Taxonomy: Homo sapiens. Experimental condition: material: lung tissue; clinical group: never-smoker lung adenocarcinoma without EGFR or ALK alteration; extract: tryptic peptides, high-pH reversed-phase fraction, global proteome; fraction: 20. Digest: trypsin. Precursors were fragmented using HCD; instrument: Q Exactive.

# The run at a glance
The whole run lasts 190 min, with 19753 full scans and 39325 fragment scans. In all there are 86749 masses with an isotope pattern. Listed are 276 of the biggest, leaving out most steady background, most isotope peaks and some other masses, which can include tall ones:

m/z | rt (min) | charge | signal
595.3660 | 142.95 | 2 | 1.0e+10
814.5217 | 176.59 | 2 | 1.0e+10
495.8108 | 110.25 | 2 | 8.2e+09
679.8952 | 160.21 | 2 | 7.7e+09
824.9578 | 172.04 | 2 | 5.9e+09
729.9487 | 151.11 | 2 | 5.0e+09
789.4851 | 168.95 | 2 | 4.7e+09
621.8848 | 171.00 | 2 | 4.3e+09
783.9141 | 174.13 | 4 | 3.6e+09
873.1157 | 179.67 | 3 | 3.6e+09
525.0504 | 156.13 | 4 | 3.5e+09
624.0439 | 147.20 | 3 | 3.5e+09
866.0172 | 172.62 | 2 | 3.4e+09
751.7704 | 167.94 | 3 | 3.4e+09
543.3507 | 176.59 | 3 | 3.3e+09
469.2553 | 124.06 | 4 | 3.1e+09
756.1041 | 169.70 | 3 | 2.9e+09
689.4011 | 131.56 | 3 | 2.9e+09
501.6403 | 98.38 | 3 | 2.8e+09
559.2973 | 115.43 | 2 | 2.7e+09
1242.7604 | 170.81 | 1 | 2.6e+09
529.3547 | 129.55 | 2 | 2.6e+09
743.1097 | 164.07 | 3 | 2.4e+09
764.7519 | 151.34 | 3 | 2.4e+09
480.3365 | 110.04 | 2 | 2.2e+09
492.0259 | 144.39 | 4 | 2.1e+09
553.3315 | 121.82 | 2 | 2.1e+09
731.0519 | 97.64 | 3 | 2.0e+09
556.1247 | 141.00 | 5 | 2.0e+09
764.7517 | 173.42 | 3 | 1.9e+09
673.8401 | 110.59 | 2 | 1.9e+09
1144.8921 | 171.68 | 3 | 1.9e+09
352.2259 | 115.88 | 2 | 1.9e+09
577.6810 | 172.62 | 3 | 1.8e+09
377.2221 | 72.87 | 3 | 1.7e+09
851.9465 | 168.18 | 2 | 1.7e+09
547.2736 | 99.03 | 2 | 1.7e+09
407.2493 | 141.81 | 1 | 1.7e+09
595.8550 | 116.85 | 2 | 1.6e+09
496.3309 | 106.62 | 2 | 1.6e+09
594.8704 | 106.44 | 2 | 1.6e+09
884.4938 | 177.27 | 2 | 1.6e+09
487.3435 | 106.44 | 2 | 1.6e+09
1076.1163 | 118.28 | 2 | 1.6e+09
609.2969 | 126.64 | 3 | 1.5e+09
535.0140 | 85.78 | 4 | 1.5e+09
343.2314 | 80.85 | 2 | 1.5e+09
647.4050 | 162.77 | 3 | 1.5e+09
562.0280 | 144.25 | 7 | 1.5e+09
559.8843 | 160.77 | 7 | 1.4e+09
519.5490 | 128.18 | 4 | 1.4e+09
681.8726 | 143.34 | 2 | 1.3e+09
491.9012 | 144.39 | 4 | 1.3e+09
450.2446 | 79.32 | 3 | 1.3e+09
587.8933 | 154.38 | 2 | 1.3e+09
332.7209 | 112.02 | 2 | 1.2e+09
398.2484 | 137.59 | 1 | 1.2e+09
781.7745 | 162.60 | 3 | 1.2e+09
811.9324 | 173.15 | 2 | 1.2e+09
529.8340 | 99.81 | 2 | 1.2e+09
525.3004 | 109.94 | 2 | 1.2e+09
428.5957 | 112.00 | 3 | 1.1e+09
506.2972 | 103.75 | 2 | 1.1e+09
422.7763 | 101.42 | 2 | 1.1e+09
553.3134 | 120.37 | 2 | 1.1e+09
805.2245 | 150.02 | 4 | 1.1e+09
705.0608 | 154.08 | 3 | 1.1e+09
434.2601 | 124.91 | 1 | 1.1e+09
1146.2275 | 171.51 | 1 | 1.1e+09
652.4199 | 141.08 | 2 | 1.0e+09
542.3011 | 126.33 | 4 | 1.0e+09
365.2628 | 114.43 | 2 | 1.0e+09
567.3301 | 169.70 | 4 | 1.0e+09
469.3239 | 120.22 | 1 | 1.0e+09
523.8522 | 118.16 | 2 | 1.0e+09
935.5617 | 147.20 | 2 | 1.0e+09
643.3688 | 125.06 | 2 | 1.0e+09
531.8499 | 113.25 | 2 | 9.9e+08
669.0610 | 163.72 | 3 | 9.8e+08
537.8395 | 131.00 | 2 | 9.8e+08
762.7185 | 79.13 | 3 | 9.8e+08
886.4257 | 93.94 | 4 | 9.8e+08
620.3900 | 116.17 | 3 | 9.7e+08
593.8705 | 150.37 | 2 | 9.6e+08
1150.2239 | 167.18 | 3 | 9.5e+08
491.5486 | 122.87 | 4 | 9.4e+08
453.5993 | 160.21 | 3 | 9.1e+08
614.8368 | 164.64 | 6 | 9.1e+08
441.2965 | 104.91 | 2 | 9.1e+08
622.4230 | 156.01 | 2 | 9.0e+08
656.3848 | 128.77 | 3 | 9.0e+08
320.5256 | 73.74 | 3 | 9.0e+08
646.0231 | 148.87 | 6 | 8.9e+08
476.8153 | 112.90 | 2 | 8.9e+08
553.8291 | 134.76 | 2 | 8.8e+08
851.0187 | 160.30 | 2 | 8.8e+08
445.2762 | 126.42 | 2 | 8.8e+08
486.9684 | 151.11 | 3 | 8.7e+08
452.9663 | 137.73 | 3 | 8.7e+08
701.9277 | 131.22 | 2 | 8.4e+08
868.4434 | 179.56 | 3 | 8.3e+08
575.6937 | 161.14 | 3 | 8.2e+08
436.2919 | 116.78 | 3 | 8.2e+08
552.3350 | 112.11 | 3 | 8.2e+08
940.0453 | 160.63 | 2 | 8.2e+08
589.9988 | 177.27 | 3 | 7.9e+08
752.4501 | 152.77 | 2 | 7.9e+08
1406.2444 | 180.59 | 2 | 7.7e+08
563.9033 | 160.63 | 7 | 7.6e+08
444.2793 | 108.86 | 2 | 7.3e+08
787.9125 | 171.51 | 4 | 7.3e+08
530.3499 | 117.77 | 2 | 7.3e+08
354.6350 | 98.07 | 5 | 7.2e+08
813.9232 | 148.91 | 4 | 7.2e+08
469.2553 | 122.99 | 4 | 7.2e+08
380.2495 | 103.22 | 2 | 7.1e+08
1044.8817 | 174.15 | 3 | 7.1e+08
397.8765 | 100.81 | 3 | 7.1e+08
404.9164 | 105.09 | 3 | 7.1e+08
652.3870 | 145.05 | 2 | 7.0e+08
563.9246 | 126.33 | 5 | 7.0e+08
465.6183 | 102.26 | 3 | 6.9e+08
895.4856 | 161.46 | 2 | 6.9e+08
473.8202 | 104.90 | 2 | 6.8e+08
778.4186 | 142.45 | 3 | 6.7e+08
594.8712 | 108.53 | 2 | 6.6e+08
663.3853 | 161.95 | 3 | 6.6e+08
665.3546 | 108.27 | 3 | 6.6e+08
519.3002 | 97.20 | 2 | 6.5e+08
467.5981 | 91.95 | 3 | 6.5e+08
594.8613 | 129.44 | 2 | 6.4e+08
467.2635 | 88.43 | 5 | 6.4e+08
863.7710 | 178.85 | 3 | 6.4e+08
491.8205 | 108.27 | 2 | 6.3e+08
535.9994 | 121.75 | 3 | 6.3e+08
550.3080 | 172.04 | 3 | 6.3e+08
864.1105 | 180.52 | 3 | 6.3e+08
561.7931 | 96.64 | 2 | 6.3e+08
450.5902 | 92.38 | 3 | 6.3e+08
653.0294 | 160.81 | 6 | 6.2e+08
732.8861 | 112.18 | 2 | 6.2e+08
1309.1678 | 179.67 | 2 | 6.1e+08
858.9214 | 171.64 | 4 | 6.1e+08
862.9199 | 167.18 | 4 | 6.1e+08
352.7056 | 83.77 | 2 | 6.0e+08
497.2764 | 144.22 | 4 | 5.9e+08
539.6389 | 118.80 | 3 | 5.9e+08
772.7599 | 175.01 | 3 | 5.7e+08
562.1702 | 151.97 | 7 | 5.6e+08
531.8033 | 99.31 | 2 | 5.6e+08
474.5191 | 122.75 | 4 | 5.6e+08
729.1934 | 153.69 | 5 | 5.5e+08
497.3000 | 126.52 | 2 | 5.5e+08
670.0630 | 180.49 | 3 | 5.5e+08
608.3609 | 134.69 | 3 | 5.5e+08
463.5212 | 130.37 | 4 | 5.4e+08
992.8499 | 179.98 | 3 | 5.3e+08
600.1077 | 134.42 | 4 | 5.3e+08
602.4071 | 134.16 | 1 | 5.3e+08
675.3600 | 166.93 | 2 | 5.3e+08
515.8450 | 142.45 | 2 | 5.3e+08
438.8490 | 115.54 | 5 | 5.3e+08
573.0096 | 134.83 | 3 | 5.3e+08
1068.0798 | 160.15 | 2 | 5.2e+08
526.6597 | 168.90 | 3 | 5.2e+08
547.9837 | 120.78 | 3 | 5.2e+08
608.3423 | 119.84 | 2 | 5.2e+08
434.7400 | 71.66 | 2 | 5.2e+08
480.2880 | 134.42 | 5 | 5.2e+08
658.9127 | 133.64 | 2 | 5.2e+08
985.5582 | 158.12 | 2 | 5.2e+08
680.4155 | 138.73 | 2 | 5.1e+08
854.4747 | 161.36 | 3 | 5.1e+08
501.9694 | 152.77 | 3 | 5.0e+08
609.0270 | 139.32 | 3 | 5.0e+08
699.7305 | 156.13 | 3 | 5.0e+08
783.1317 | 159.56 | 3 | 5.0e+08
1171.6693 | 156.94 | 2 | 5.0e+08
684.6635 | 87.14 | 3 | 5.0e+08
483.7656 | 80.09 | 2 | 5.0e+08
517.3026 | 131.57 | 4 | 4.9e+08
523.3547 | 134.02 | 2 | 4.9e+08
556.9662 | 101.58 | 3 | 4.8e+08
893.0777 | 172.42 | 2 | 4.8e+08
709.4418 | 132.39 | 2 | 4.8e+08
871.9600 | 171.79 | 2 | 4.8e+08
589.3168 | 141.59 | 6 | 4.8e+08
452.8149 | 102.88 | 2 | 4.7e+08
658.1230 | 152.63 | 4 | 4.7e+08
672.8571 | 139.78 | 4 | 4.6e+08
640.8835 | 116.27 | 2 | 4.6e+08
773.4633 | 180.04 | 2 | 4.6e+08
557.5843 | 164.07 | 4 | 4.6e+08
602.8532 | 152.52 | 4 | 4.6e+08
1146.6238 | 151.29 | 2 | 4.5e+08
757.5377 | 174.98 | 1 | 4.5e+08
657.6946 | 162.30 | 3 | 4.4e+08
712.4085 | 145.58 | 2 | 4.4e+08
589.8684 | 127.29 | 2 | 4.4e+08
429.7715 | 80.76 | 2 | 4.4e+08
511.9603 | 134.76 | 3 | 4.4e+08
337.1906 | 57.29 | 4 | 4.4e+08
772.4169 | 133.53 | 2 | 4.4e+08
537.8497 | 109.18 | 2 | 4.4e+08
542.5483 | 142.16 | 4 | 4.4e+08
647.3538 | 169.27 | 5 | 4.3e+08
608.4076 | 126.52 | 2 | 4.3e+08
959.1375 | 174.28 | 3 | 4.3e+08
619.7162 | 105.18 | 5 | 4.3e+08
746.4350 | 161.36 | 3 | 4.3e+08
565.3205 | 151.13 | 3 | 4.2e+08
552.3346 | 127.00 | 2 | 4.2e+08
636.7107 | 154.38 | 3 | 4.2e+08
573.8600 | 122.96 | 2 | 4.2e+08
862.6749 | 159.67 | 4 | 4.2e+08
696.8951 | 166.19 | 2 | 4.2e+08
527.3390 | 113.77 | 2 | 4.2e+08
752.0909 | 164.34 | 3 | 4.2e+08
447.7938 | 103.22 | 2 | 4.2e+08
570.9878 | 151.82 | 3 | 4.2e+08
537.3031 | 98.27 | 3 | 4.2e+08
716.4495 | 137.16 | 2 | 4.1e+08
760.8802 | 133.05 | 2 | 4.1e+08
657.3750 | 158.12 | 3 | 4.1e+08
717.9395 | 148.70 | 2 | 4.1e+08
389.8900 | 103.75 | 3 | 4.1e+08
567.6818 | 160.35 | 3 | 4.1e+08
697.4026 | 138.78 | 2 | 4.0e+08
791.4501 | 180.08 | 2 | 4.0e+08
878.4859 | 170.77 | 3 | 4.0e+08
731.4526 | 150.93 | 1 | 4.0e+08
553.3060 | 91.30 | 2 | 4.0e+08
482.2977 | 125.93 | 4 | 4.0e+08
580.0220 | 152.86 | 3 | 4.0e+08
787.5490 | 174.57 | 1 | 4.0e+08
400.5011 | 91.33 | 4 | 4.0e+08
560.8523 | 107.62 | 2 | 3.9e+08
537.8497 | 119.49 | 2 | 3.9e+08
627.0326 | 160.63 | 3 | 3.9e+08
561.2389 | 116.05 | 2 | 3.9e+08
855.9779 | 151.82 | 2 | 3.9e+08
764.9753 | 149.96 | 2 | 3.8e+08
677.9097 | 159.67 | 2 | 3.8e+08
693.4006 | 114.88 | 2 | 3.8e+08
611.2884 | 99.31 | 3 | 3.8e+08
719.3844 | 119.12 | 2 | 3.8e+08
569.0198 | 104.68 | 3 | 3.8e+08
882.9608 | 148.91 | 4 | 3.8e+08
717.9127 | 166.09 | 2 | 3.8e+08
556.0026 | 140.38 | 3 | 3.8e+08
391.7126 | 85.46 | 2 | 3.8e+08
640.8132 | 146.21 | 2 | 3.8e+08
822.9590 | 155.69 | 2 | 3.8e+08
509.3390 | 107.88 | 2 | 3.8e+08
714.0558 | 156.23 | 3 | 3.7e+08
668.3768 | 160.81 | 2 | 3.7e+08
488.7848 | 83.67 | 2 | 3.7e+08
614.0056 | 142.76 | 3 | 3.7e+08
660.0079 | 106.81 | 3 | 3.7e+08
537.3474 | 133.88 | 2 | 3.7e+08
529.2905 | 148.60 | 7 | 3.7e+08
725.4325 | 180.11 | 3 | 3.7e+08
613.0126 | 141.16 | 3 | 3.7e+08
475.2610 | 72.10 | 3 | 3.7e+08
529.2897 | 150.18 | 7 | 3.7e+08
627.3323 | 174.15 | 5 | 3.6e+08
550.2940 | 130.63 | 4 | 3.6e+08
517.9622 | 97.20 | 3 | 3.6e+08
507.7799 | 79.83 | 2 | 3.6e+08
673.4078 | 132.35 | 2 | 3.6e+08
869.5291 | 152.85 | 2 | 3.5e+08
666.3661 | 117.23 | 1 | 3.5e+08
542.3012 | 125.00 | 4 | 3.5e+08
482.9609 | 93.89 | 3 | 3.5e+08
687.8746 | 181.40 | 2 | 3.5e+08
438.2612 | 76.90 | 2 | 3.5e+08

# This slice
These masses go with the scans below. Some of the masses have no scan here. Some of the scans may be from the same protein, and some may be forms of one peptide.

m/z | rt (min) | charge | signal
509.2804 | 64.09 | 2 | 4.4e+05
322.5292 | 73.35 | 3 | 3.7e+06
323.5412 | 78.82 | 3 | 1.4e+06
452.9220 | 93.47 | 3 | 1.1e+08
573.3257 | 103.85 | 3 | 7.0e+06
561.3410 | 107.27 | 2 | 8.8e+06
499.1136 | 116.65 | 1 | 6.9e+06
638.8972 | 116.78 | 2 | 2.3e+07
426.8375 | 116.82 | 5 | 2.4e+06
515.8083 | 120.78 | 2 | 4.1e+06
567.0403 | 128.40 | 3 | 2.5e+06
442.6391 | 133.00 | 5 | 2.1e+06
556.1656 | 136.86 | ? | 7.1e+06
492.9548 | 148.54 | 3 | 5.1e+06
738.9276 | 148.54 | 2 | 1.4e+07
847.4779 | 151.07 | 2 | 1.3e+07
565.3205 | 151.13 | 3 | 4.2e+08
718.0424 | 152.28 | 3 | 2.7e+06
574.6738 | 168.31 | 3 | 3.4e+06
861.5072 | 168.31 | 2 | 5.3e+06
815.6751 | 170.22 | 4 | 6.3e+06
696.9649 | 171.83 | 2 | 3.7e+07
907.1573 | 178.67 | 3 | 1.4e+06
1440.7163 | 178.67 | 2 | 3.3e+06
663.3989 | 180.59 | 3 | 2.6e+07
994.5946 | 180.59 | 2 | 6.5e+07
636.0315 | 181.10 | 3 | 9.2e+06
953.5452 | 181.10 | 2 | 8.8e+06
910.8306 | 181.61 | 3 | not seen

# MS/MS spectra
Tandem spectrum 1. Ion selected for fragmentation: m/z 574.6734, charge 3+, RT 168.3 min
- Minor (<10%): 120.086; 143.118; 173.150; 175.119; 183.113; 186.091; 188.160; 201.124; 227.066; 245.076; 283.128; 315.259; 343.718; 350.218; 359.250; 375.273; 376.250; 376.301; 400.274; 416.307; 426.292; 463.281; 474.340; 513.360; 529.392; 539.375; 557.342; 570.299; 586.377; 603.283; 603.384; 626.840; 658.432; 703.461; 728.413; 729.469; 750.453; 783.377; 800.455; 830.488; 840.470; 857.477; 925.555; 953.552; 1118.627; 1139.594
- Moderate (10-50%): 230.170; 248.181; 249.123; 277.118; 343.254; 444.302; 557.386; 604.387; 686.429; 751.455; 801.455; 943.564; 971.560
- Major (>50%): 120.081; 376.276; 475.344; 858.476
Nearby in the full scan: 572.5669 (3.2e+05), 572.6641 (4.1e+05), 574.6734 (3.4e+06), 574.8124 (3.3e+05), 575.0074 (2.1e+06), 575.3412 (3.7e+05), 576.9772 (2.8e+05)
Assignments:
* 376.276 = y1+
* 475.344 = y2+
* 604.387 = y3+
* 751.455 = y4+
* 343.254 = b1+
* 444.302 = b2+
* 557.386 = b3+
* 686.429 = b4+
* 801.455 = b5+
* 858.476 = b6+
* 971.560 = b7+
* 1118.627 = b8+
* 359.250 = y1-NH3+
* 586.377 = y3-H2O+
* 426.292 = b2-H2O+
* 539.375 = b3-H2O+
* 840.470 = b6-H2O+
* 953.552 = b7-H2O+
* 315.259 = a1+
* 416.307 = a2+
* 529.392 = a3+
* 658.432 = a4+
* 830.488 = a6+
* 943.564 = a7+
* 227.066 = internal-ED-H2O
* 245.076 = internal-ED
* 249.123 = internal-FE-CO
* 277.118 = internal-FE
* 120.081 = F immonium
* 230.170 = whole tag
Matches: {"(+229.16)-LTIEDGIFEVK(+229.16)": "very strong"}
Source protein: Heat shock cognate 71 kDa protein (HSPA8, P11142) (or a close relative)

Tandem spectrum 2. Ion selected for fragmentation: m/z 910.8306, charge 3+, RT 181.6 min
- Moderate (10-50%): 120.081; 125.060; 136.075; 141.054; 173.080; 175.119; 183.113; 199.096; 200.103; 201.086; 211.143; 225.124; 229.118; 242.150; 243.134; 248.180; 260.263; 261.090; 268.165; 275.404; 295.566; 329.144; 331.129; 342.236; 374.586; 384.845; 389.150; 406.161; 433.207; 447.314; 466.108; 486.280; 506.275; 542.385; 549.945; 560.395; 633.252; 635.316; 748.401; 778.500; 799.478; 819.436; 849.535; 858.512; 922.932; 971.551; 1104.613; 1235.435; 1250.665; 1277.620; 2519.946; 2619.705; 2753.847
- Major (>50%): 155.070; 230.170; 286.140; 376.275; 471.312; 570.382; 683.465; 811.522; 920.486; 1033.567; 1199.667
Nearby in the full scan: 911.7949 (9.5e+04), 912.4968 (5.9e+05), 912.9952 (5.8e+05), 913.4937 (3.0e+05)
Assignments:
* 175.119 = y1+
* 506.275 = y4+
* 635.316 = y5+
* 748.401 = y6+
* 819.436 = y7+
* 920.486 = y8+
* 1033.567 = y9+
* 1104.613 = y10+
* 471.312 = b2+
* 570.382 = b3+
* 683.465 = b4+
* 811.522 = b5+
* 971.551 = b6+
* 1199.667 = b8+
* 542.385 = a3+
* 286.140 = internal-DVA
* 329.144 = internal-AEQ
* 389.150 = internal-C(+57.02)ID
* 230.170 = whole tag
Matches: {"(+229.16)-LQVIQC(+57.02)IDVAEQALTALEMLSR": "very strong"}
Source protein: E3 ubiquitin-protein ligase TRIP12 (TRIP12, Q14669)

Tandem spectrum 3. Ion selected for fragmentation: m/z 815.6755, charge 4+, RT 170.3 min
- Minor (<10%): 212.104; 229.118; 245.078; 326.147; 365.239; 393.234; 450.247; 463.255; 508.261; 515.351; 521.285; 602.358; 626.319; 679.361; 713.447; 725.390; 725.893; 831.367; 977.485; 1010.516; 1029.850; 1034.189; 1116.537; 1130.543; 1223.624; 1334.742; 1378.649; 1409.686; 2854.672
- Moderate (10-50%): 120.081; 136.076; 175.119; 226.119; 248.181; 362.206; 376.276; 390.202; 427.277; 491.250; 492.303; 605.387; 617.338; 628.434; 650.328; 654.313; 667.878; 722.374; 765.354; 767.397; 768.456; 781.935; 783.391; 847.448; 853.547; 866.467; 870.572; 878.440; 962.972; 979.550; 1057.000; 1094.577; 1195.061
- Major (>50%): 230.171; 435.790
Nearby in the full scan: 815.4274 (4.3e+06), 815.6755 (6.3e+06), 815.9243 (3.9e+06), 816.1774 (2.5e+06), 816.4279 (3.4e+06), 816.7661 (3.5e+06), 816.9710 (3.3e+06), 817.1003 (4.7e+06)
Assignments:
* 376.276 = y1+
* 870.572 = y5+
* 435.790 = y5++
* 602.358 = y8++
* 1334.742 = y9+
* 667.878 = y9++
* 725.390 = y10++
* 781.935 = y11++
* 847.448 = y12++
* 617.338 = y13+++
* 679.361 = y15+++
* 722.374 = y16+++
* 390.202 = b1+
* 491.250 = b2+
* 654.313 = b3+
* 767.397 = b4+
* 866.467 = b5+
* 979.550 = b6+
* 1094.577 = b7+
* 1223.624 = b8+
* 1409.686 = b10+
* 783.391 = b11++
* 962.972 = b14++
* 1057.000 = b16++
* 1130.543 = b17++
* 1195.061 = b18++
* 515.351 = y2-NH3+
* 628.434 = y3-NH3+
* 853.547 = y5-NH3+
* 427.277 = y5-NH3++
* 362.206 = a1+
* 463.255 = a2+
* 626.319 = a3+
* 226.119 = internal-PQ
* 229.118 = internal-LD
* 245.078 = internal-DE
* 120.081 = F immonium
* 136.076 = Y immonium
* 230.171 = whole tag
* 725.893 = y10++ isotope
Matches: {"(+229.16)-C(+57.02)TYLVLDEADRMLDMGFEPQIRK(+229.16) at M+1": "very strong"}
Source protein: Probable ATP-dependent RNA helicase DDX17 (DDX17, Q92841)

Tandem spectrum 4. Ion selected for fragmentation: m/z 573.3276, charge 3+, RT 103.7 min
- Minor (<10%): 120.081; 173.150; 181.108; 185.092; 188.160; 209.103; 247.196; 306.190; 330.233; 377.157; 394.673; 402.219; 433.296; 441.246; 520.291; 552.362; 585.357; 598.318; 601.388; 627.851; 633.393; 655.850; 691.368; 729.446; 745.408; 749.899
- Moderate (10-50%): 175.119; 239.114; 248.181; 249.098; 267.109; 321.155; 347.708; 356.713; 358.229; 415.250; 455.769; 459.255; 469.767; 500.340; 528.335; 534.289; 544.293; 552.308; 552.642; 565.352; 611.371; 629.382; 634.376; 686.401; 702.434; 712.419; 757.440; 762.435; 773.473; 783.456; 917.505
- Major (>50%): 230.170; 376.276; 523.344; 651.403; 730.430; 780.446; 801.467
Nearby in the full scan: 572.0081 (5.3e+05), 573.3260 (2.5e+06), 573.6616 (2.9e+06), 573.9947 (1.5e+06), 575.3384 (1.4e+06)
Assignments:
* 376.276 = y1+
* 523.344 = y2+
* 651.403 = y3+
* 780.446 = y4+
* 917.505 = y5+
* 459.255 = y5++
* 358.229 = b1+
* 415.250 = b2+
* 528.335 = b3+
* 629.382 = b4+
* 730.430 = b5+
* 801.467 = b6+
* 469.767 = b7++
* 534.289 = b8++
* 598.318 = b9++
* 633.393 = y3-H2O+
* 634.376 = y3-NH3+
* 762.435 = y4-H2O+
* 611.371 = b4-H2O+
* 712.419 = b5-H2O+
* 783.456 = b6-H2O+
* 330.233 = a1+
* 500.340 = a3+
* 601.388 = a4+
* 702.434 = a5+
* 773.473 = a6+
* 181.108 = internal-AH-CO
* 209.103 = internal-AH
* 239.114 = internal-HE-CO
* 249.098 = internal-HE-H2O
* 267.109 = internal-HE
* 120.081 = F immonium
* 230.170 = whole tag
Matches: {"(+229.16)-QGLTTAHEQFK(+229.16)": "very strong"}
Source protein: Alpha-actinin-1 (ACTN1, P12814)

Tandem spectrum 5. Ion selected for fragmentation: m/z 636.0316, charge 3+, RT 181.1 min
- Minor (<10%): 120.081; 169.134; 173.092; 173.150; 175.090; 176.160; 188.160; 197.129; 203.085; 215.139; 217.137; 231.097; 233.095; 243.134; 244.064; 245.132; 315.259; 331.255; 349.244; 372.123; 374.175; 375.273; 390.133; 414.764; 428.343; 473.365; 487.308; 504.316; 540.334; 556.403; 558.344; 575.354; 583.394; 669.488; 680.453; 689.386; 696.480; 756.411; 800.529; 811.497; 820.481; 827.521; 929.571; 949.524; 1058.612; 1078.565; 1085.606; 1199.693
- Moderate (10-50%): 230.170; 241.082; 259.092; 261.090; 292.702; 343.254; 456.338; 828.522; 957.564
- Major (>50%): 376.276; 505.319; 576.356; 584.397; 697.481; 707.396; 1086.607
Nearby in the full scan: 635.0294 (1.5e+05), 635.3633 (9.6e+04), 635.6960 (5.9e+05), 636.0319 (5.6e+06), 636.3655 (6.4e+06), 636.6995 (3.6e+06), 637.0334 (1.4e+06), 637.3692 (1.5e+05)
Assignments:
* 376.276 = y1+
* 505.319 = y2+
* 576.356 = y3+
* 707.396 = y4+
* 820.481 = y5+
* 949.524 = y6+
* 1078.565 = y7+
* 343.254 = b1+
* 456.338 = b2+
* 584.397 = b3+
* 697.481 = b4+
* 828.522 = b5+
* 957.564 = b6+
* 1086.607 = b7+
* 1199.693 = b8+
* 487.308 = y2-H2O+
* 558.344 = y3-H2O+
* 689.386 = y4-H2O+
* 680.453 = b4-NH3+
* 811.497 = b5-NH3+
* 315.259 = a1+
* 428.343 = a2+
* 556.403 = a3+
* 669.488 = a4+
* 800.529 = a5+
* 929.571 = a6+
* 1058.612 = a7+
* 175.090 = internal-MA-CO
* 203.085 = internal-MA
* 215.139 = internal-EI-CO
* 217.137 = internal-LM-CO
* 231.097 = internal-EE-CO
* 233.095 = internal-ME-CO
* 241.082 = internal-EE-H2O
* 243.134 = internal-EI
* 245.132 = internal-LM
* 259.092 = internal-EE
* 261.090 = internal-ME
* 372.123 = internal-MEE-H2O
* 374.175 = internal-LME
* 390.133 = internal-MEE
* 230.170 = whole tag
Matches: {"(+229.16)-LIQLMEEIMAEK(+229.16)": "very strong"}
Source protein: Probable ATP-dependent RNA helicase DDX17 (DDX17, Q92841)

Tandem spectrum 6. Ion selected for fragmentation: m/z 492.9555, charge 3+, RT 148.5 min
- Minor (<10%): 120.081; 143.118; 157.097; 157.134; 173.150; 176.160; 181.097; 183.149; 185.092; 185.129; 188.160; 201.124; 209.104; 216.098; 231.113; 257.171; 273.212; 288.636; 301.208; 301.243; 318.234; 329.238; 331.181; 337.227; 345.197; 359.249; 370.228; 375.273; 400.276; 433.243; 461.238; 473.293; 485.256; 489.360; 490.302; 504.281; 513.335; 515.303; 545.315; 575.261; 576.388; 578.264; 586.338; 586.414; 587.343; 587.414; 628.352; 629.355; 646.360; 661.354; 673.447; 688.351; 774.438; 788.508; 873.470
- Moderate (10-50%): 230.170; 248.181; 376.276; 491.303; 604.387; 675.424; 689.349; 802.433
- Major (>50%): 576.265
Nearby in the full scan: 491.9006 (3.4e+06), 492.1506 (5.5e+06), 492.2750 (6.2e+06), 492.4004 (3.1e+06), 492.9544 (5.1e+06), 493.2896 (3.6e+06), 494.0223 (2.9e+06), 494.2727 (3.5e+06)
Assignments:
* 376.276 = y1+
* 491.303 = y2+
* 604.387 = y3+
* 675.424 = y4+
* 788.508 = y5+
* 301.208 = b1+
* 461.238 = b2+
* 576.265 = b3+
* 689.349 = b4+
* 802.433 = b5+
* 873.470 = b6+
* 359.249 = y1-NH3+
* 473.293 = y2-H2O+
* 273.212 = a1+
* 433.243 = a2+
* 661.354 = a4+
* 774.438 = a5+
* 157.134 = internal-LA-CO
* 185.129 = internal-LA
* 230.170 = whole tag
Matches: {"(+229.16)-AC(+57.02)DILAIDK(+229.16)": "very strong"}
Source protein: DNA fragmentation factor subunit alpha (DFFA, O00273)

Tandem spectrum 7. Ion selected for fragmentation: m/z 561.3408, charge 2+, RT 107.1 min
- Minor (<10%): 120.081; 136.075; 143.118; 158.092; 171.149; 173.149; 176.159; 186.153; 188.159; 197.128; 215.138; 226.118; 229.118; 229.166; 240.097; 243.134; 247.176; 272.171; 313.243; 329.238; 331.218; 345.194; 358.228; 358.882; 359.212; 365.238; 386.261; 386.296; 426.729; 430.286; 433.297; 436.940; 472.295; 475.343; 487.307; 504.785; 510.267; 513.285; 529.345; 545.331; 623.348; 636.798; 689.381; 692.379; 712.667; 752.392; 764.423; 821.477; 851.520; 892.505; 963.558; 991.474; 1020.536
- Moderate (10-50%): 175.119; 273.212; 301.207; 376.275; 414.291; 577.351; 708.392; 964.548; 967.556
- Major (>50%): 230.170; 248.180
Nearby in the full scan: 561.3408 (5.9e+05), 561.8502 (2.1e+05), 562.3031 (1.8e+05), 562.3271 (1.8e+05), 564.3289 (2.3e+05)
Assignments:
* 376.275 = y1+
* 433.297 = y2+
* 577.351 = y4+
* 708.392 = y5+
* 821.477 = y6+
* 301.207 = b1+
* 414.291 = b2+
* 545.331 = b3+
* 689.381 = b5+
* 273.212 = a1+
* 386.296 = a2+
* 230.170 = whole tag
Matches: {"(+229.16)-AIMGSGK(+229.16)": "strong"}
Source protein: Spermine synthase (SMS, P52788)

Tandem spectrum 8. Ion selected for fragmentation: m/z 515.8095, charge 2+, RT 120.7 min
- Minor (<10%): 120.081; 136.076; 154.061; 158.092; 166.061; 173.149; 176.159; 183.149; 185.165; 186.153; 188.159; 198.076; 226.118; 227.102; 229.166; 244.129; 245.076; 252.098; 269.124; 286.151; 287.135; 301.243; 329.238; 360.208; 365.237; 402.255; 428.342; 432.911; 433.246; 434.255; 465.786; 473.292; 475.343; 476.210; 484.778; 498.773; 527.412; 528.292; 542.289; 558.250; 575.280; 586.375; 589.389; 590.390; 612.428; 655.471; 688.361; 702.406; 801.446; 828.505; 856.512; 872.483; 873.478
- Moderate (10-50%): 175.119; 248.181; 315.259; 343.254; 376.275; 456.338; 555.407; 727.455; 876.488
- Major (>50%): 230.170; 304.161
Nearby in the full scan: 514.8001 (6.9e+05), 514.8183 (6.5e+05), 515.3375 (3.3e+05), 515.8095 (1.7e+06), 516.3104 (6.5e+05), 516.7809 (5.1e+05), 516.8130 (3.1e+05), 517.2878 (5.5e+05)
Assignments:
* 175.119 = y1+
* 304.161 = y2+
* 476.210 = y4+
* 575.280 = y5+
* 688.361 = y6+
* 343.254 = b1+
* 456.338 = b2+
* 555.407 = b3+
* 612.428 = b4+
* 727.455 = b5+
* 158.092 = y1-NH3+
* 286.151 = y2-H2O+
* 287.135 = y2-NH3+
* 558.250 = y5-NH3+
* 315.259 = a1+
* 428.342 = a2+
* 527.412 = a3+
* 245.076 = internal-DE
* 230.170 = whole tag
Matches: {"(+229.16)-LLVGDER": "very strong"}
Source protein: WD repeat- and FYVE domain-containing protein 4 (WDFY4, Q6ZS81)

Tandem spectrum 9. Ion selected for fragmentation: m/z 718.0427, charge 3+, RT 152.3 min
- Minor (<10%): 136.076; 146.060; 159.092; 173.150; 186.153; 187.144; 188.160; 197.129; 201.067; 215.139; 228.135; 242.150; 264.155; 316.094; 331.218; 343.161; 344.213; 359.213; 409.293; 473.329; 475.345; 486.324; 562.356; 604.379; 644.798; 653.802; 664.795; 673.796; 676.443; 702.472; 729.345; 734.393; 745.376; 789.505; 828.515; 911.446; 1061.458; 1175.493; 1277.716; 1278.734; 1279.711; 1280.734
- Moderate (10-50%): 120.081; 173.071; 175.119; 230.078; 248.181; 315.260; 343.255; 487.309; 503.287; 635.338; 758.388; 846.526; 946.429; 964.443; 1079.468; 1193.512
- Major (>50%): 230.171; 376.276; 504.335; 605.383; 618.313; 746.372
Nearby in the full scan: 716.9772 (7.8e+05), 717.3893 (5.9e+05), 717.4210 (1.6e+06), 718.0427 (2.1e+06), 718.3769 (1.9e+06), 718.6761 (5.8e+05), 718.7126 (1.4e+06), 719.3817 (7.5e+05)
Assignments:
* 376.276 = y1+
* 504.335 = y2+
* 605.383 = y3+
* 789.505 = y5+
* 846.526 = y6+
* 343.255 = b1+
* 503.287 = b2+
* 618.313 = b3+
* 746.372 = b4+
* 964.443 = b5+
* 1079.468 = b6+
* 1193.512 = b7+
* 486.324 = y2-H2O+
* 487.309 = y2-NH3+
* 828.515 = y6-H2O+
* 729.345 = b4-NH3+
* 946.429 = b5-H2O+
* 1061.458 = b6-H2O+
* 1175.493 = b7-H2O+
* 315.260 = a1+
* 187.144 = internal-LT-CO
* 197.129 = internal-LT-H2O
* 215.139 = internal-LT
* 228.135 = internal-NL
* 230.078 = internal-DN
* 242.150 = internal-LGA
* 343.161 = internal-DNL
* 159.092 = W immonium
* 230.171 = whole tag
Matches: {"(+229.16)-IC(+57.02)DQW(+31.99)DNLGALTQK(+229.16)": "strong"}
Source protein: Alpha-actinin-1 (ACTN1, P12814)

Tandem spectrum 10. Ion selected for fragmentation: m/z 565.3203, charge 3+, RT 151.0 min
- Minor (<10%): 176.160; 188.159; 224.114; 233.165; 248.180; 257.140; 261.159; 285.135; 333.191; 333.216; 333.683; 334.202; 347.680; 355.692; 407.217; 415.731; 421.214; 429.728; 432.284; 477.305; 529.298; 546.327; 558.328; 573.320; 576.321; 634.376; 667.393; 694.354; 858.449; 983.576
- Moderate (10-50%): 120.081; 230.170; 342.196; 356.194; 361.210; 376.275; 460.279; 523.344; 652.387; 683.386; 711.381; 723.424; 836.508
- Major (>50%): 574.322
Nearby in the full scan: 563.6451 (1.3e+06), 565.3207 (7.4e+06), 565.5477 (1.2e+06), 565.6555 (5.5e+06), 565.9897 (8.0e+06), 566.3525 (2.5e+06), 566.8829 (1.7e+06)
Assignments:
* 376.275 = y1+
* 523.344 = y2+
* 652.387 = y3+
* 723.424 = y4+
* 836.508 = y5+
* 983.576 = y6+
* 361.210 = b1+
* 460.279 = b2+
* 574.322 = b3+
* 711.381 = b4+
* 356.194 = b4++
* 858.449 = b5+
* 429.728 = b5++
* 634.376 = y3-H2O+
* 694.354 = b4-NH3+
* 347.680 = b4-NH3++
* 421.214 = b5-NH3++
* 333.216 = a1+
* 432.284 = a2+
* 546.327 = a3+
* 683.386 = a4+
* 233.165 = internal-FI-CO
* 257.140 = internal-HF-CO
* 261.159 = internal-FI
* 285.135 = internal-HF
* 120.081 = F immonium
* 230.170 = whole tag
Matches: {"(+229.16)-MVNHFIAEFK(+229.16)": "very strong"}
Source protein: Heat shock cognate 71 kDa protein (HSPA8, P11142)

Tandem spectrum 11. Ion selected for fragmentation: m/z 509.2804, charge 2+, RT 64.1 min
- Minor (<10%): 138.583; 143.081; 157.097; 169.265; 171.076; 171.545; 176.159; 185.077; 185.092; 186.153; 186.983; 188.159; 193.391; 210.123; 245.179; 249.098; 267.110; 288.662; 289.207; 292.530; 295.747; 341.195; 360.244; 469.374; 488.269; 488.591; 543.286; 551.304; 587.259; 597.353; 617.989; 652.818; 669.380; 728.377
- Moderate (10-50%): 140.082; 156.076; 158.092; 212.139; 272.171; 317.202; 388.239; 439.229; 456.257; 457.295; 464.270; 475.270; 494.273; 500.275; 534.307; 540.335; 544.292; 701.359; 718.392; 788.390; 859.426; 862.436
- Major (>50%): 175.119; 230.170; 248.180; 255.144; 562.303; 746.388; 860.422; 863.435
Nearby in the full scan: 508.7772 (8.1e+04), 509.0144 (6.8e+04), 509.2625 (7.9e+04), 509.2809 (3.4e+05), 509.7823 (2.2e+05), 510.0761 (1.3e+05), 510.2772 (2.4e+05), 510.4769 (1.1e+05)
Assignments:
* 175.119 = y1+
* 272.171 = y2+
* 456.257 = y4+
* 543.286 = y5+
* 701.359 = y7+
* 317.202 = b1+
* 388.239 = b2+
* 475.270 = b3+
* 562.303 = b4+
* 746.388 = b6+
* 158.092 = y1-NH3+
* 255.144 = y2-NH3+
* 341.195 = y3-H2O+
* 439.229 = y4-NH3+
* 544.292 = b4-H2O+
* 728.377 = b6-H2O+
* 289.207 = a1+
* 360.244 = a2+
* 534.307 = a4+
* 718.392 = a6+
* 500.275 = prec-H2O++
* 157.097 = internal-SP-CO
* 185.092 = internal-SP
* 230.170 = whole tag
Matches: {"(+229.16)-SASSPSPR": "very strong"}
Source protein: E3 ubiquitin-protein ligase TRIP12 (TRIP12, Q14669)

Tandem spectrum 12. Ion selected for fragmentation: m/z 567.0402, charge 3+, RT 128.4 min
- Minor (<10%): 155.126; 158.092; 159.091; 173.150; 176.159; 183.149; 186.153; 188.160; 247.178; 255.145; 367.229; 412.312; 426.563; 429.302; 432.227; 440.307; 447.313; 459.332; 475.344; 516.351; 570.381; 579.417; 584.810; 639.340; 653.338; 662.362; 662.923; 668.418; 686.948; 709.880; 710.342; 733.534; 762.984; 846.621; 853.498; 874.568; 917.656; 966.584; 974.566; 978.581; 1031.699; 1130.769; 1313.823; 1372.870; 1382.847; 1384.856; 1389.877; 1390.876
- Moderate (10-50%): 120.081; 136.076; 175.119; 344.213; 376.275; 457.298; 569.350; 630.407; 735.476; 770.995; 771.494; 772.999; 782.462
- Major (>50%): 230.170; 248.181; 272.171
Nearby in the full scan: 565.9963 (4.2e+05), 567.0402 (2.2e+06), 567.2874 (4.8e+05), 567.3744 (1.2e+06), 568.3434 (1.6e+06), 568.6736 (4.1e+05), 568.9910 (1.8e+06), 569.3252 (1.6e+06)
Assignments:
* 376.275 = y1+
* 733.534 = y2+
* 846.621 = y3+
* 917.656 = y4+
* 459.332 = y4++
* 1031.699 = y5+
* 516.351 = y5++
* 1130.769 = y6+
* 630.407 = y7++
* 686.948 = y8++
* 440.307 = b2+
* 569.350 = b3+
* 668.418 = b4+
* 782.462 = b5+
* 853.498 = b6+
* 966.584 = b7+
* 412.312 = a2+
* 230.170 = whole tag
Matches: {"(+229.16)-PLEVNAIK(+229.16)K(+229.16)": "very strong"}
Source protein: U4/U6.U5 tri-snRNP-associated protein 1 (SART1, O43290)

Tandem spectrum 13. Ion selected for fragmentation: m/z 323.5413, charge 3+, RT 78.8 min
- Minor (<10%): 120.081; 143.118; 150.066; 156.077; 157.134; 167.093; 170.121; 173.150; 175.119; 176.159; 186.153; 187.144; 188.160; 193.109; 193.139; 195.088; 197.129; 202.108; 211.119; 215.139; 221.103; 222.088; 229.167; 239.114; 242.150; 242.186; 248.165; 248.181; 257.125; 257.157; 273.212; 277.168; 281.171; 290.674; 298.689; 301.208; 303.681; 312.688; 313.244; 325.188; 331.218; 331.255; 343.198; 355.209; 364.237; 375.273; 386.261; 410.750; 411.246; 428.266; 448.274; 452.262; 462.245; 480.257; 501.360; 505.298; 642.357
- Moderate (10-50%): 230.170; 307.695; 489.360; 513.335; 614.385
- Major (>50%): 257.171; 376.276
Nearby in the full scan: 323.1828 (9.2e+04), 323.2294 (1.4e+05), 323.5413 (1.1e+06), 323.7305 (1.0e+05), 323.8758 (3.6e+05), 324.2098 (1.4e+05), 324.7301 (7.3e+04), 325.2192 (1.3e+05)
Assignments:
* 376.276 = y1+
* 513.335 = y2+
* 257.171 = y2++
* 614.385 = y3+
* 307.695 = y3++
* 364.237 = y4++
* 428.266 = y6++
* 242.150 = b3+
* 298.689 = y3-H2O++
* 143.118 = a2+
* 187.144 = internal-LT-CO
* 197.129 = internal-LT-H2O
* 211.119 = internal-TH-CO
* 215.139 = internal-LT
* 221.103 = internal-TH-H2O
* 239.114 = internal-TH
* 343.198 = internal-GALT
* 230.170 = whole tag
Matches: {"IGALTHK(+229.16)": "strong"}
Source protein: Hydroxyacylglutathione hydrolase, mitochondrial (HAGH, Q16775)

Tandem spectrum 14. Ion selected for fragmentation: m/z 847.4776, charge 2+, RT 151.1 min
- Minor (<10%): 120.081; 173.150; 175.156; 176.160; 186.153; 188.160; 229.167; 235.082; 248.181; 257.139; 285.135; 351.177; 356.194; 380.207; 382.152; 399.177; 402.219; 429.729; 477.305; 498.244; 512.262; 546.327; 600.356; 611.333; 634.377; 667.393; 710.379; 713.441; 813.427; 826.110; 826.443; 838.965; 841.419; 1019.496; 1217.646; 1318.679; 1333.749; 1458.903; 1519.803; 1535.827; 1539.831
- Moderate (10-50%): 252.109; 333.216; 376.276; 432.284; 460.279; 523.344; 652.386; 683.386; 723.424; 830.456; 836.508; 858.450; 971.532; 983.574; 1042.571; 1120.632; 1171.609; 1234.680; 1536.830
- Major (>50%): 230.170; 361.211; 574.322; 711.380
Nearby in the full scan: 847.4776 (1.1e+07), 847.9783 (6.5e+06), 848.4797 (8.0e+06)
The same neutral mass as scan 10, at another charge and at about the same time. Recurring here: scan 10's b5+, b5++, y1+, y2+, y3+, y4+, y5+ and y6+.
Assignments:
* 376.276 = y1+
* 523.344 = y2+
* 652.386 = y3+
* 723.424 = y4+
* 836.508 = y5+
* 983.574 = y6+
* 1120.632 = y7+
* 1234.680 = y8+
* 1333.749 = y9+
* 361.211 = b1+
* 460.279 = b2+
* 574.322 = b3+
* 711.380 = b4+
* 858.450 = b5+
* 429.729 = b5++
* 971.532 = b6+
* 1042.571 = b7+
* 1171.609 = b8+
* 1318.679 = b9+
* 634.377 = y3-H2O+
* 1217.646 = y8-NH3+
* 841.419 = b5-NH3+
* 333.216 = a1+
* 432.284 = a2+
* 546.327 = a3+
* 683.386 = a4+
* 830.456 = a5+
* 838.965 = prec-NH3++
* 252.109 = internal-NH
* 257.139 = internal-HF-CO
* 285.135 = internal-HF
* 351.177 = internal-VNH
* 399.177 = internal-NHF
* 498.244 = internal-VNHF
* 512.262 = internal-NHFI
* 120.081 = F immonium
* 230.170 = whole tag
Matches: {"(+229.16)-MVNHFIAEFK(+229.16)": "very strong"}
Source protein: Heat shock cognate 71 kDa protein (HSPA8, P11142)

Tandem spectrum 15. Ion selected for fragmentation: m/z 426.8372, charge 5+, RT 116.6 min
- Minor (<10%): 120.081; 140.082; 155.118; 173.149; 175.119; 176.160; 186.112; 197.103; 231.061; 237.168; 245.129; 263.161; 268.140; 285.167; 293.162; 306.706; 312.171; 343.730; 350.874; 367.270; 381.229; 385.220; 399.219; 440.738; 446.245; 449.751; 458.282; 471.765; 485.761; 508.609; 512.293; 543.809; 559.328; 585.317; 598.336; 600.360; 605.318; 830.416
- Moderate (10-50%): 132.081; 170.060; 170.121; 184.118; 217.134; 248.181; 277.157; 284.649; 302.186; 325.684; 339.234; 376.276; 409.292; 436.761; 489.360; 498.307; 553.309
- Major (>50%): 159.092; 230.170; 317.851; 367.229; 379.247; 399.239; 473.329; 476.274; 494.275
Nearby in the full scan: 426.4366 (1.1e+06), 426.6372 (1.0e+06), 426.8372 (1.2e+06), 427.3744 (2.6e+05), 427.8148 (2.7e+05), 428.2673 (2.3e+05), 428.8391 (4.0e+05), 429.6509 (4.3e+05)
Assignments:
* 376.276 = y1+
* 473.329 = y2+
* 237.168 = y2++
* 343.730 = y4++
* 379.247 = y5++
* 436.761 = y6++
* 494.275 = y7++
* 543.809 = y8++
* 367.229 = b1+
* 184.118 = b1++
* 553.309 = b2+
* 277.157 = b2++
* 325.684 = b3++
* 399.219 = b4++
* 306.706 = y3-NH3++
* 485.761 = y7-NH3++
* 339.234 = a1+
* 217.134 = internal-PF-CO
* 231.061 = internal-N(+0.98)D
* 245.129 = internal-PF
* 285.167 = internal-AGR
* 120.081 = F immonium
* 159.092 = W immonium
* 230.170 = whole tag
Matches: {"(+229.16)-HWPFM(+15.99)VVN(+0.98)DAGRPK(+229.16) at M+1": "moderate", "(+229.16)-HWPFM(+15.99)VVNDAGRPK(+229.16) at M+2": "very weak"}
Either deamidation, or the instrument picked a heavier isotope.
Source protein: Heat shock cognate 71 kDa protein (HSPA8, P11142)

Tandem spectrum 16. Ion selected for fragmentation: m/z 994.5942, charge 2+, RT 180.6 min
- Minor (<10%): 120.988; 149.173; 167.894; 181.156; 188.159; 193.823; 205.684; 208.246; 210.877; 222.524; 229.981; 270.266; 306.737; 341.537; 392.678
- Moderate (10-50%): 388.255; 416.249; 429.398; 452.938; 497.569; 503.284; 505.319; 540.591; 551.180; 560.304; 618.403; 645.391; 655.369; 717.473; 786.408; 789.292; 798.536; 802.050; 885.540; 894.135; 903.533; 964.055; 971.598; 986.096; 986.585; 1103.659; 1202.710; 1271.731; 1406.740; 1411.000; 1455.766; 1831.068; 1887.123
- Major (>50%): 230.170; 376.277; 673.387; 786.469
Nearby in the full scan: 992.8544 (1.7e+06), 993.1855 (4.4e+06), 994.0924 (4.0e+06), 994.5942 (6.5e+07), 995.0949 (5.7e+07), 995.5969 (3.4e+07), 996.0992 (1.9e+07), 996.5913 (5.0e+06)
Assignments:
* 376.277 = y1+
* 505.319 = y2+
* 618.403 = y3+
* 717.473 = y4+
* 903.533 = y6+
* 1103.659 = y8+
* 1202.710 = y9+
* 416.249 = b1+
* 503.284 = b2+
* 560.304 = b3+
* 673.387 = b4+
* 786.469 = b5+
* 885.540 = b6+
* 986.585 = b7+
* 1271.731 = b10+
* 655.369 = b4-H2O+
* 388.255 = a1+
* 645.391 = a4+
* 986.096 = prec-NH3++
* 230.170 = whole tag
Matches: {"(+229.16)-WSGLLVTVGEVLEK(+229.16)": "very strong"}
Source protein: Protein PRRC1 (PRRC1, Q96M27)

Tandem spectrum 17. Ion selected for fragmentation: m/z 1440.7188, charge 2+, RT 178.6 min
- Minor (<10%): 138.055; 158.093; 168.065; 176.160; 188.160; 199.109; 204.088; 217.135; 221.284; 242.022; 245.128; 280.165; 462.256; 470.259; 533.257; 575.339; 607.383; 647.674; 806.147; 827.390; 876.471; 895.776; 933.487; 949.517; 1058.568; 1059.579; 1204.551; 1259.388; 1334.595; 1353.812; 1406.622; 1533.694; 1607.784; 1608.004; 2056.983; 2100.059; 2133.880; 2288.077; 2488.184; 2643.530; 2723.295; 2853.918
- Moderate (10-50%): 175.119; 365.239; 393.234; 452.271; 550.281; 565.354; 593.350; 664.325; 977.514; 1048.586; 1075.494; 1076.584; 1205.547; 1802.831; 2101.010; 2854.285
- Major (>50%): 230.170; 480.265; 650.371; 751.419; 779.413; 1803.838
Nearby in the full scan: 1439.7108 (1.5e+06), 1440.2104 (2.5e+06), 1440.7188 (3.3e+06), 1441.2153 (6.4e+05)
Assignments:
* 175.119 = y1+
* 550.281 = y4+
* 664.325 = y5+
* 827.390 = y6+
* 1075.494 = y8+
* 1204.551 = y9+
* 1802.831 = y15+
* 393.234 = b1+
* 480.265 = b2+
* 593.350 = b3+
* 650.371 = b4+
* 779.413 = b5+
* 876.471 = b6+
* 977.514 = b7+
* 1076.584 = b8+
* 158.093 = y1-NH3+
* 533.257 = y4-NH3+
* 462.256 = b2-H2O+
* 575.339 = b3-H2O+
* 1058.568 = b8-H2O+
* 365.239 = a1+
* 452.271 = a2+
* 565.354 = a3+
* 751.419 = a5+
* 949.517 = a7+
* 1048.586 = a8+
* 199.109 = internal-PT
* 217.135 = internal-PF-CO
* 245.128 = internal-PF
* 470.259 = internal-PSTLA
* 230.170 = whole tag
* 1059.579 = b8-H2O+ isotope
* 1205.547 = y9+ isotope
* 1803.838 = y15+ isotope
Matches: {"(+229.16)-YSIGEPTVPSTLAEEFTYNPFMR at M+2": "very strong"}
Source protein: Hydroxyacylglutathione hydrolase, mitochondrial (HAGH, Q16775)

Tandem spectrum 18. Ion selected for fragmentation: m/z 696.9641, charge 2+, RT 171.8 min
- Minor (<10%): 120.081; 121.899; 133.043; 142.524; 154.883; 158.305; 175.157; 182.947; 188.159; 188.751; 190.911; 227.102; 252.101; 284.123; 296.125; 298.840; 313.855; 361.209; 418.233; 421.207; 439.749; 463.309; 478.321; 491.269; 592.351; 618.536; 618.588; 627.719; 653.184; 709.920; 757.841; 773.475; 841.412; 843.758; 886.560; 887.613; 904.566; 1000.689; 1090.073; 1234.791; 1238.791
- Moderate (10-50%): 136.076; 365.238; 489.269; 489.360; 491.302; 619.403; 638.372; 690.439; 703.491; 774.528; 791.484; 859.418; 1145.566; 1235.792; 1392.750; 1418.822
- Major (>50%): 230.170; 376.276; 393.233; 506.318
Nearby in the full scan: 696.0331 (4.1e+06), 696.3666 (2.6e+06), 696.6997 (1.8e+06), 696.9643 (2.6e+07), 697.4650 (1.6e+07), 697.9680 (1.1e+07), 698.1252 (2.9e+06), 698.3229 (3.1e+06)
Assignments:
* 376.276 = y1+
* 489.360 = y2+
* 703.491 = y4+
* 774.528 = y5+
* 887.613 = y6+
* 1000.689 = y7+
* 393.233 = b1+
* 506.318 = b2+
* 619.403 = b3+
* 690.439 = b4+
* 791.484 = b5+
* 904.566 = b6+
* 773.475 = b5-H2O+
* 886.560 = b6-H2O+
* 365.238 = a1+
* 478.321 = a2+
* 136.076 = Y immonium
* 230.170 = whole tag
Matches: {"(+229.16)-YILATLLK(+229.16)": "very strong"}
Source protein: Aspartate--tRNA ligase, mitochondrial (DARS2, Q6PI48)

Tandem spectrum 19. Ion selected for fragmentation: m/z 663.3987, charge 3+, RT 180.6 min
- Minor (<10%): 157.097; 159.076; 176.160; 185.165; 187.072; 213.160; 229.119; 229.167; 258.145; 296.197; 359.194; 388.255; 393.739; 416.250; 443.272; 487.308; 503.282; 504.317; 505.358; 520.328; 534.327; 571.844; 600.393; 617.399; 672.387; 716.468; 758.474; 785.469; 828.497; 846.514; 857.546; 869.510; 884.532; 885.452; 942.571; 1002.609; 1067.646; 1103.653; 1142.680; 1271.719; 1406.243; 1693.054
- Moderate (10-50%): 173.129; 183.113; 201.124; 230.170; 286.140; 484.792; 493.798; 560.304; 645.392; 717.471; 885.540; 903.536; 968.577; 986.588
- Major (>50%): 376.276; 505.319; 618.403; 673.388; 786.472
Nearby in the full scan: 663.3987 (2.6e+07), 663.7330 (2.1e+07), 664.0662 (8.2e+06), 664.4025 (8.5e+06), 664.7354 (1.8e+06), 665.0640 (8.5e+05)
The same neutral mass as scan 16, at another charge and at about the same time. The peaks in common include that scan's b7+, b10+, y1+, y2+, y3+, y4+, y6+ and y8+.
Assignments:
* 376.276 = y1+
* 505.319 = y2+
* 618.403 = y3+
* 717.471 = y4+
* 846.514 = y5+
* 903.536 = y6+
* 1002.609 = y7+
* 1103.653 = y8+
* 416.250 = b1+
* 503.282 = b2+
* 560.304 = b3+
* 673.388 = b4+
* 786.472 = b5+
* 885.540 = b6+
* 986.588 = b7+
* 1142.680 = b9+
* 1271.719 = b10+
* 487.308 = y2-H2O+
* 600.393 = y3-H2O+
* 828.497 = y5-H2O+
* 968.577 = b7-H2O+
* 1067.646 = b8-H2O+
* 388.255 = a1+
* 645.392 = a4+
* 758.474 = a5+
* 857.546 = a6+
* 157.097 = internal-VG
* 159.076 = internal-GE-CO
* 173.129 = internal-VT-CO
* 183.113 = internal-VT-H2O
* 185.165 = internal-LV-CO
* 187.072 = internal-GE
* 201.124 = internal-VT
* 213.160 = internal-LV
* 229.119 = internal-EV
* 258.145 = internal-SGL
* 286.140 = internal-VGE
* 230.170 = whole tag
Matches: {"(+229.16)-WSGLLVTVGEVLEK(+229.16)": "very strong"}
Source protein: Protein PRRC1 (PRRC1, Q96M27)

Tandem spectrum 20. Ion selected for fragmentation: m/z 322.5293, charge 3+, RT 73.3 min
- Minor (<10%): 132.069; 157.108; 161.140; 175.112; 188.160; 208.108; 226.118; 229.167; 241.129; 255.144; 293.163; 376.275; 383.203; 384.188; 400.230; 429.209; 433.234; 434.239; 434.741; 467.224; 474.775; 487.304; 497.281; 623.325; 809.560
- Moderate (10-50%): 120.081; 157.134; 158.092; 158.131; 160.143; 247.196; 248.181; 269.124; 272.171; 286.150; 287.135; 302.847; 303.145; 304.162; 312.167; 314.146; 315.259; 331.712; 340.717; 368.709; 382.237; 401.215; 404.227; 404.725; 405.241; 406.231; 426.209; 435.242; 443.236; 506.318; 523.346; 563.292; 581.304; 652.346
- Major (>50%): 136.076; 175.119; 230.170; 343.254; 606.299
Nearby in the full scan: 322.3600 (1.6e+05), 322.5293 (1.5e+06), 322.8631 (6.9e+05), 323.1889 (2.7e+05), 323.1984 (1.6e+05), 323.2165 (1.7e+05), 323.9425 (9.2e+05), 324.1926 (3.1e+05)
Assignments: none made
Matches: unknown

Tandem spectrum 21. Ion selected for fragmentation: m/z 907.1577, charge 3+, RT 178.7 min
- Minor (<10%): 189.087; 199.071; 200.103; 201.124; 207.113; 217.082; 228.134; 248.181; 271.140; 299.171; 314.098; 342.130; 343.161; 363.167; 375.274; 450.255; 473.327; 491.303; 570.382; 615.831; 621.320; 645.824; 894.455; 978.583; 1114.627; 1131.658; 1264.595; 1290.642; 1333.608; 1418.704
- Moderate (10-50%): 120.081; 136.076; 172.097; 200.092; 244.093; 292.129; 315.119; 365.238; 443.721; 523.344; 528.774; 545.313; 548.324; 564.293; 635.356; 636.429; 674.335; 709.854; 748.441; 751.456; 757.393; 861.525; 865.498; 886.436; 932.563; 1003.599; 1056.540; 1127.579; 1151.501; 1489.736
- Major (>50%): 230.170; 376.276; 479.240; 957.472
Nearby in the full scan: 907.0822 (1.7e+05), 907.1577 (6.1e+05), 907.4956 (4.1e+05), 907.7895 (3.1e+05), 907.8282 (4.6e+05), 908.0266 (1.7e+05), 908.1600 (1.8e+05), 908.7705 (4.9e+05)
Assignments:
* 376.276 = y1+
* 491.303 = y2+
* 548.324 = y3+
* 635.356 = y4+
* 748.441 = y5+
* 861.525 = y6+
* 932.563 = y7+
* 1003.599 = y8+
* 1131.658 = y9+
* 545.313 = b3+
* 757.393 = b5+
* 886.436 = b6+
* 957.472 = b7+
* 1056.540 = b8+
* 1127.579 = b9+
* 1290.642 = b10+
* 1418.704 = b12+
* 1489.736 = b13+
* 1114.627 = y9-NH3+
* 200.103 = internal-QA
* 201.124 = internal-LS
* 228.134 = internal-VQ
* 271.140 = internal-QAA
* 292.129 = internal-AYG
* 299.171 = internal-AVQ
* 342.130 = internal-PDE
* 363.167 = internal-AYGA
* 136.076 = Y immonium
* 230.170 = whole tag
Matches: {"(+229.16)-SIN(+0.98)PDEAVAYGAAVQAAILSGDK(+229.16)": "strong"}
Source protein: Heat shock cognate 71 kDa protein (HSPA8, P11142)

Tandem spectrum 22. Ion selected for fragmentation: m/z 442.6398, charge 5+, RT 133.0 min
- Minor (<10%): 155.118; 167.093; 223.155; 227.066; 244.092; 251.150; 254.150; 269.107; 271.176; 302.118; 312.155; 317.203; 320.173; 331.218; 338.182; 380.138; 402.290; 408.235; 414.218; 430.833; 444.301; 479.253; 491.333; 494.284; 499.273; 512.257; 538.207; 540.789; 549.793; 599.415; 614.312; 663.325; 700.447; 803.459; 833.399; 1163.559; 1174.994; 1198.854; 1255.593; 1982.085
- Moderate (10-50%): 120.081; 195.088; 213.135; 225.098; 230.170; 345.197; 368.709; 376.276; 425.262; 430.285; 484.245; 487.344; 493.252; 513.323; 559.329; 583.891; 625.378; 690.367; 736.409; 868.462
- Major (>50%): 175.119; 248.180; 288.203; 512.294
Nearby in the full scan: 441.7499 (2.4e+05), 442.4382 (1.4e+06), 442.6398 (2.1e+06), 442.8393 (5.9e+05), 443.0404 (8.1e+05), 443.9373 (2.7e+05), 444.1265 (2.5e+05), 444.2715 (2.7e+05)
Assignments:
* 175.119 = y1+
* 288.203 = y2+
* 425.262 = y3+
* 213.135 = y3++
* 512.294 = y4+
* 625.378 = y5+
* 868.462 = y7+
* 833.399 = y14++
* 430.285 = b2+
* 803.459 = b5+
* 499.273 = b7++
* 549.793 = b8++
* 271.176 = y2-NH3+
* 408.235 = y3-NH3+
* 494.284 = y4-H2O+
* 736.409 = y6-NH3+
* 368.709 = y6-NH3++
* 540.789 = b8-H2O++
* 402.290 = a2+
* 167.093 = internal-HG-CO
* 195.088 = internal-HG
* 223.155 = internal-HL-CO
* 225.098 = internal-SH
* 244.092 = internal-DQ
* 251.150 = internal-HL
* 269.107 = internal-MH
* 320.173 = internal-LSH-H2O
* 338.182 = internal-LSH
* 230.170 = whole tag
Matches: {"(+229.16)-ISIEMHGTLEDQLSHLR at M+1": "very strong"}
Source protein: Alpha-actinin-1 (ACTN1, P12814)

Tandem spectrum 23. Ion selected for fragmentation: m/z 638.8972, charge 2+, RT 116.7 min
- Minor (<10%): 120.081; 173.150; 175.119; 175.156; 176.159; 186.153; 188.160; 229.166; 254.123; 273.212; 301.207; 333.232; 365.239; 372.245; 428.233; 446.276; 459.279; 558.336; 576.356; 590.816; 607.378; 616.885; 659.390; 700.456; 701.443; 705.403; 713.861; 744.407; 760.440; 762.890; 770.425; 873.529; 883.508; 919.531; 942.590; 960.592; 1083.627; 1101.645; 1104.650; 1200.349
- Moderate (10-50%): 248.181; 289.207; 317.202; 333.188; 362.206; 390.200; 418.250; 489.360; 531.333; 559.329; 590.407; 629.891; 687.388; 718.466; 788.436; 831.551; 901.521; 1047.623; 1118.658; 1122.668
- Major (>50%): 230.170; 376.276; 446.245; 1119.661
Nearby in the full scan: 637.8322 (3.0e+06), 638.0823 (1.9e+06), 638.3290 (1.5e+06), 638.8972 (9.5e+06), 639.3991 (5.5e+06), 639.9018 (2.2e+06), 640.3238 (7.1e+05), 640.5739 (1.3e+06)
Assignments:
* 376.276 = y1+
* 489.360 = y2+
* 590.407 = y3+
* 718.466 = y4+
* 831.551 = y5+
* 960.592 = y6+
* 317.202 = b1+
* 446.245 = b2+
* 559.329 = b3+
* 687.388 = b4+
* 788.436 = b5+
* 901.521 = b6+
* 700.456 = y4-H2O+
* 701.443 = y4-NH3+
* 942.590 = y6-H2O+
* 428.233 = b2-H2O+
* 770.425 = b5-H2O+
* 883.508 = b6-H2O+
* 289.207 = a1+
* 418.250 = a2+
* 531.333 = a3+
* 659.390 = a4+
* 760.440 = a5+
* 873.529 = a6+
* 629.891 = prec-H2O++
* 230.170 = whole tag
Matches: {"(+229.16)-SEIQTLK(+229.16)": "very strong"}
Source protein: E3 ubiquitin/ISG15 ligase TRIM25 (TRIM25, Q14258)

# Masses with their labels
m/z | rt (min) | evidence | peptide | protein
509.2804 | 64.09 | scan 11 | (+229.16)-SASSPSPR | TRIP12
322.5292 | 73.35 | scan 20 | unknown | -
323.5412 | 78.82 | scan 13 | IGALTHK(+229.16) | HAGH
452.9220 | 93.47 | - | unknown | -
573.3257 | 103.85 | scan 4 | (+229.16)-QGLTTAHEQFK(+229.16) | ACTN1
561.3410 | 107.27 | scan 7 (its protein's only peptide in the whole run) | (+229.16)-AIMGSGK(+229.16) | SMS (rests on one peptide)
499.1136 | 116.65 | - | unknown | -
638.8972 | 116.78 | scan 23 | (+229.16)-SEIQTLK(+229.16) | TRIM25
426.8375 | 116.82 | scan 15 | (+229.16)-HWPFM(+15.99)VVN(+0.98)DAGRPK(+229.16) at M+1 (uncertain) | HSPA8
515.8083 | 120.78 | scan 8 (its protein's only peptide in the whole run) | (+229.16)-LLVGDER | WDFY4 (rests on one peptide)
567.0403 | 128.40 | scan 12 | (+229.16)-PLEVNAIK(+229.16)K(+229.16) | SART1
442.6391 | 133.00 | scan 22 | (+229.16)-ISIEMHGTLEDQLSHLR at M+1 | ACTN1
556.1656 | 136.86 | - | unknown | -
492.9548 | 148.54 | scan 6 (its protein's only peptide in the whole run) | (+229.16)-AC(+57.02)DILAIDK(+229.16) | DFFA (rests on one peptide)
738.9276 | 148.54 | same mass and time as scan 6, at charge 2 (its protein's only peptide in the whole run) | (+229.16)-AC(+57.02)DILAIDK(+229.16) | DFFA (rests on one peptide)
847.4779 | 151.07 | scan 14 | (+229.16)-MVNHFIAEFK(+229.16) | HSPA8
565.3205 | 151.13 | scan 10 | (+229.16)-MVNHFIAEFK(+229.16) | HSPA8
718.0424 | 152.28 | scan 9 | (+229.16)-IC(+57.02)DQW(+31.99)DNLGALTQK(+229.16) | ACTN1
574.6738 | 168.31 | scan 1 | (+229.16)-LTIEDGIFEVK(+229.16) | HSPA8 (or a close relative)
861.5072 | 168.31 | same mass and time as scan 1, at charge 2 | (+229.16)-LTIEDGIFEVK(+229.16) | HSPA8 (or a close relative)
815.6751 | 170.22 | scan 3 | (+229.16)-C(+57.02)TYLVLDEADRMLDMGFEPQIRK(+229.16) at M+1 | DDX17
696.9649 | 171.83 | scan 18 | (+229.16)-YILATLLK(+229.16) | DARS2
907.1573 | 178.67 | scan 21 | (+229.16)-SIN(+0.98)PDEAVAYGAAVQAAILSGDK(+229.16) | HSPA8
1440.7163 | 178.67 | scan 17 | (+229.16)-YSIGEPTVPSTLAEEFTYNPFMR at M+2 | HAGH
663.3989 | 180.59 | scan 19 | (+229.16)-WSGLLVTVGEVLEK(+229.16) | PRRC1
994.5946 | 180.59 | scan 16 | (+229.16)-WSGLLVTVGEVLEK(+229.16) | PRRC1
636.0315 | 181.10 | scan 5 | (+229.16)-LIQLMEEIMAEK(+229.16) | DDX17
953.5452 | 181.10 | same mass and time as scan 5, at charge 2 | (+229.16)-LIQLMEEIMAEK(+229.16) | DDX17
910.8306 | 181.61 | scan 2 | (+229.16)-LQVIQC(+57.02)IDVAEQALTALEMLSR | TRIP12

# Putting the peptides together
- Scans 1, 10, 14, 15 and 21: 4 peptides of Heat shock cognate 71 kDa protein (HSPA8, P11142). These scans cover residues 89-102, 210-220, 237-246 and 362-384 of its 646 residues. 1 of the peptides could also come from a close relative.
- Scans 2 and 11: 2 peptides of E3 ubiquitin-protein ligase TRIP12 (TRIP12, Q14669). These scans cover residues 236-243 and 530-551 of its 1992 residues.
- Scans 3 and 5: 2 peptides of Probable ATP-dependent RNA helicase DDX17 (DDX17, Q92841). These scans cover residues 319-341 and 406-417 of its 729 residues.
- Scans 4, 9 and 22: 3 peptides of Alpha-actinin-1 (ACTN1, P12814). These scans cover residues 479-492, 545-555 and 656-672 of its 892 residues.
- Scans 13 and 17: 2 peptides of Hydroxyacylglutathione hydrolase, mitochondrial (HAGH, Q16775). These scans cover residues 130-136 and 252-274 of its 308 residues.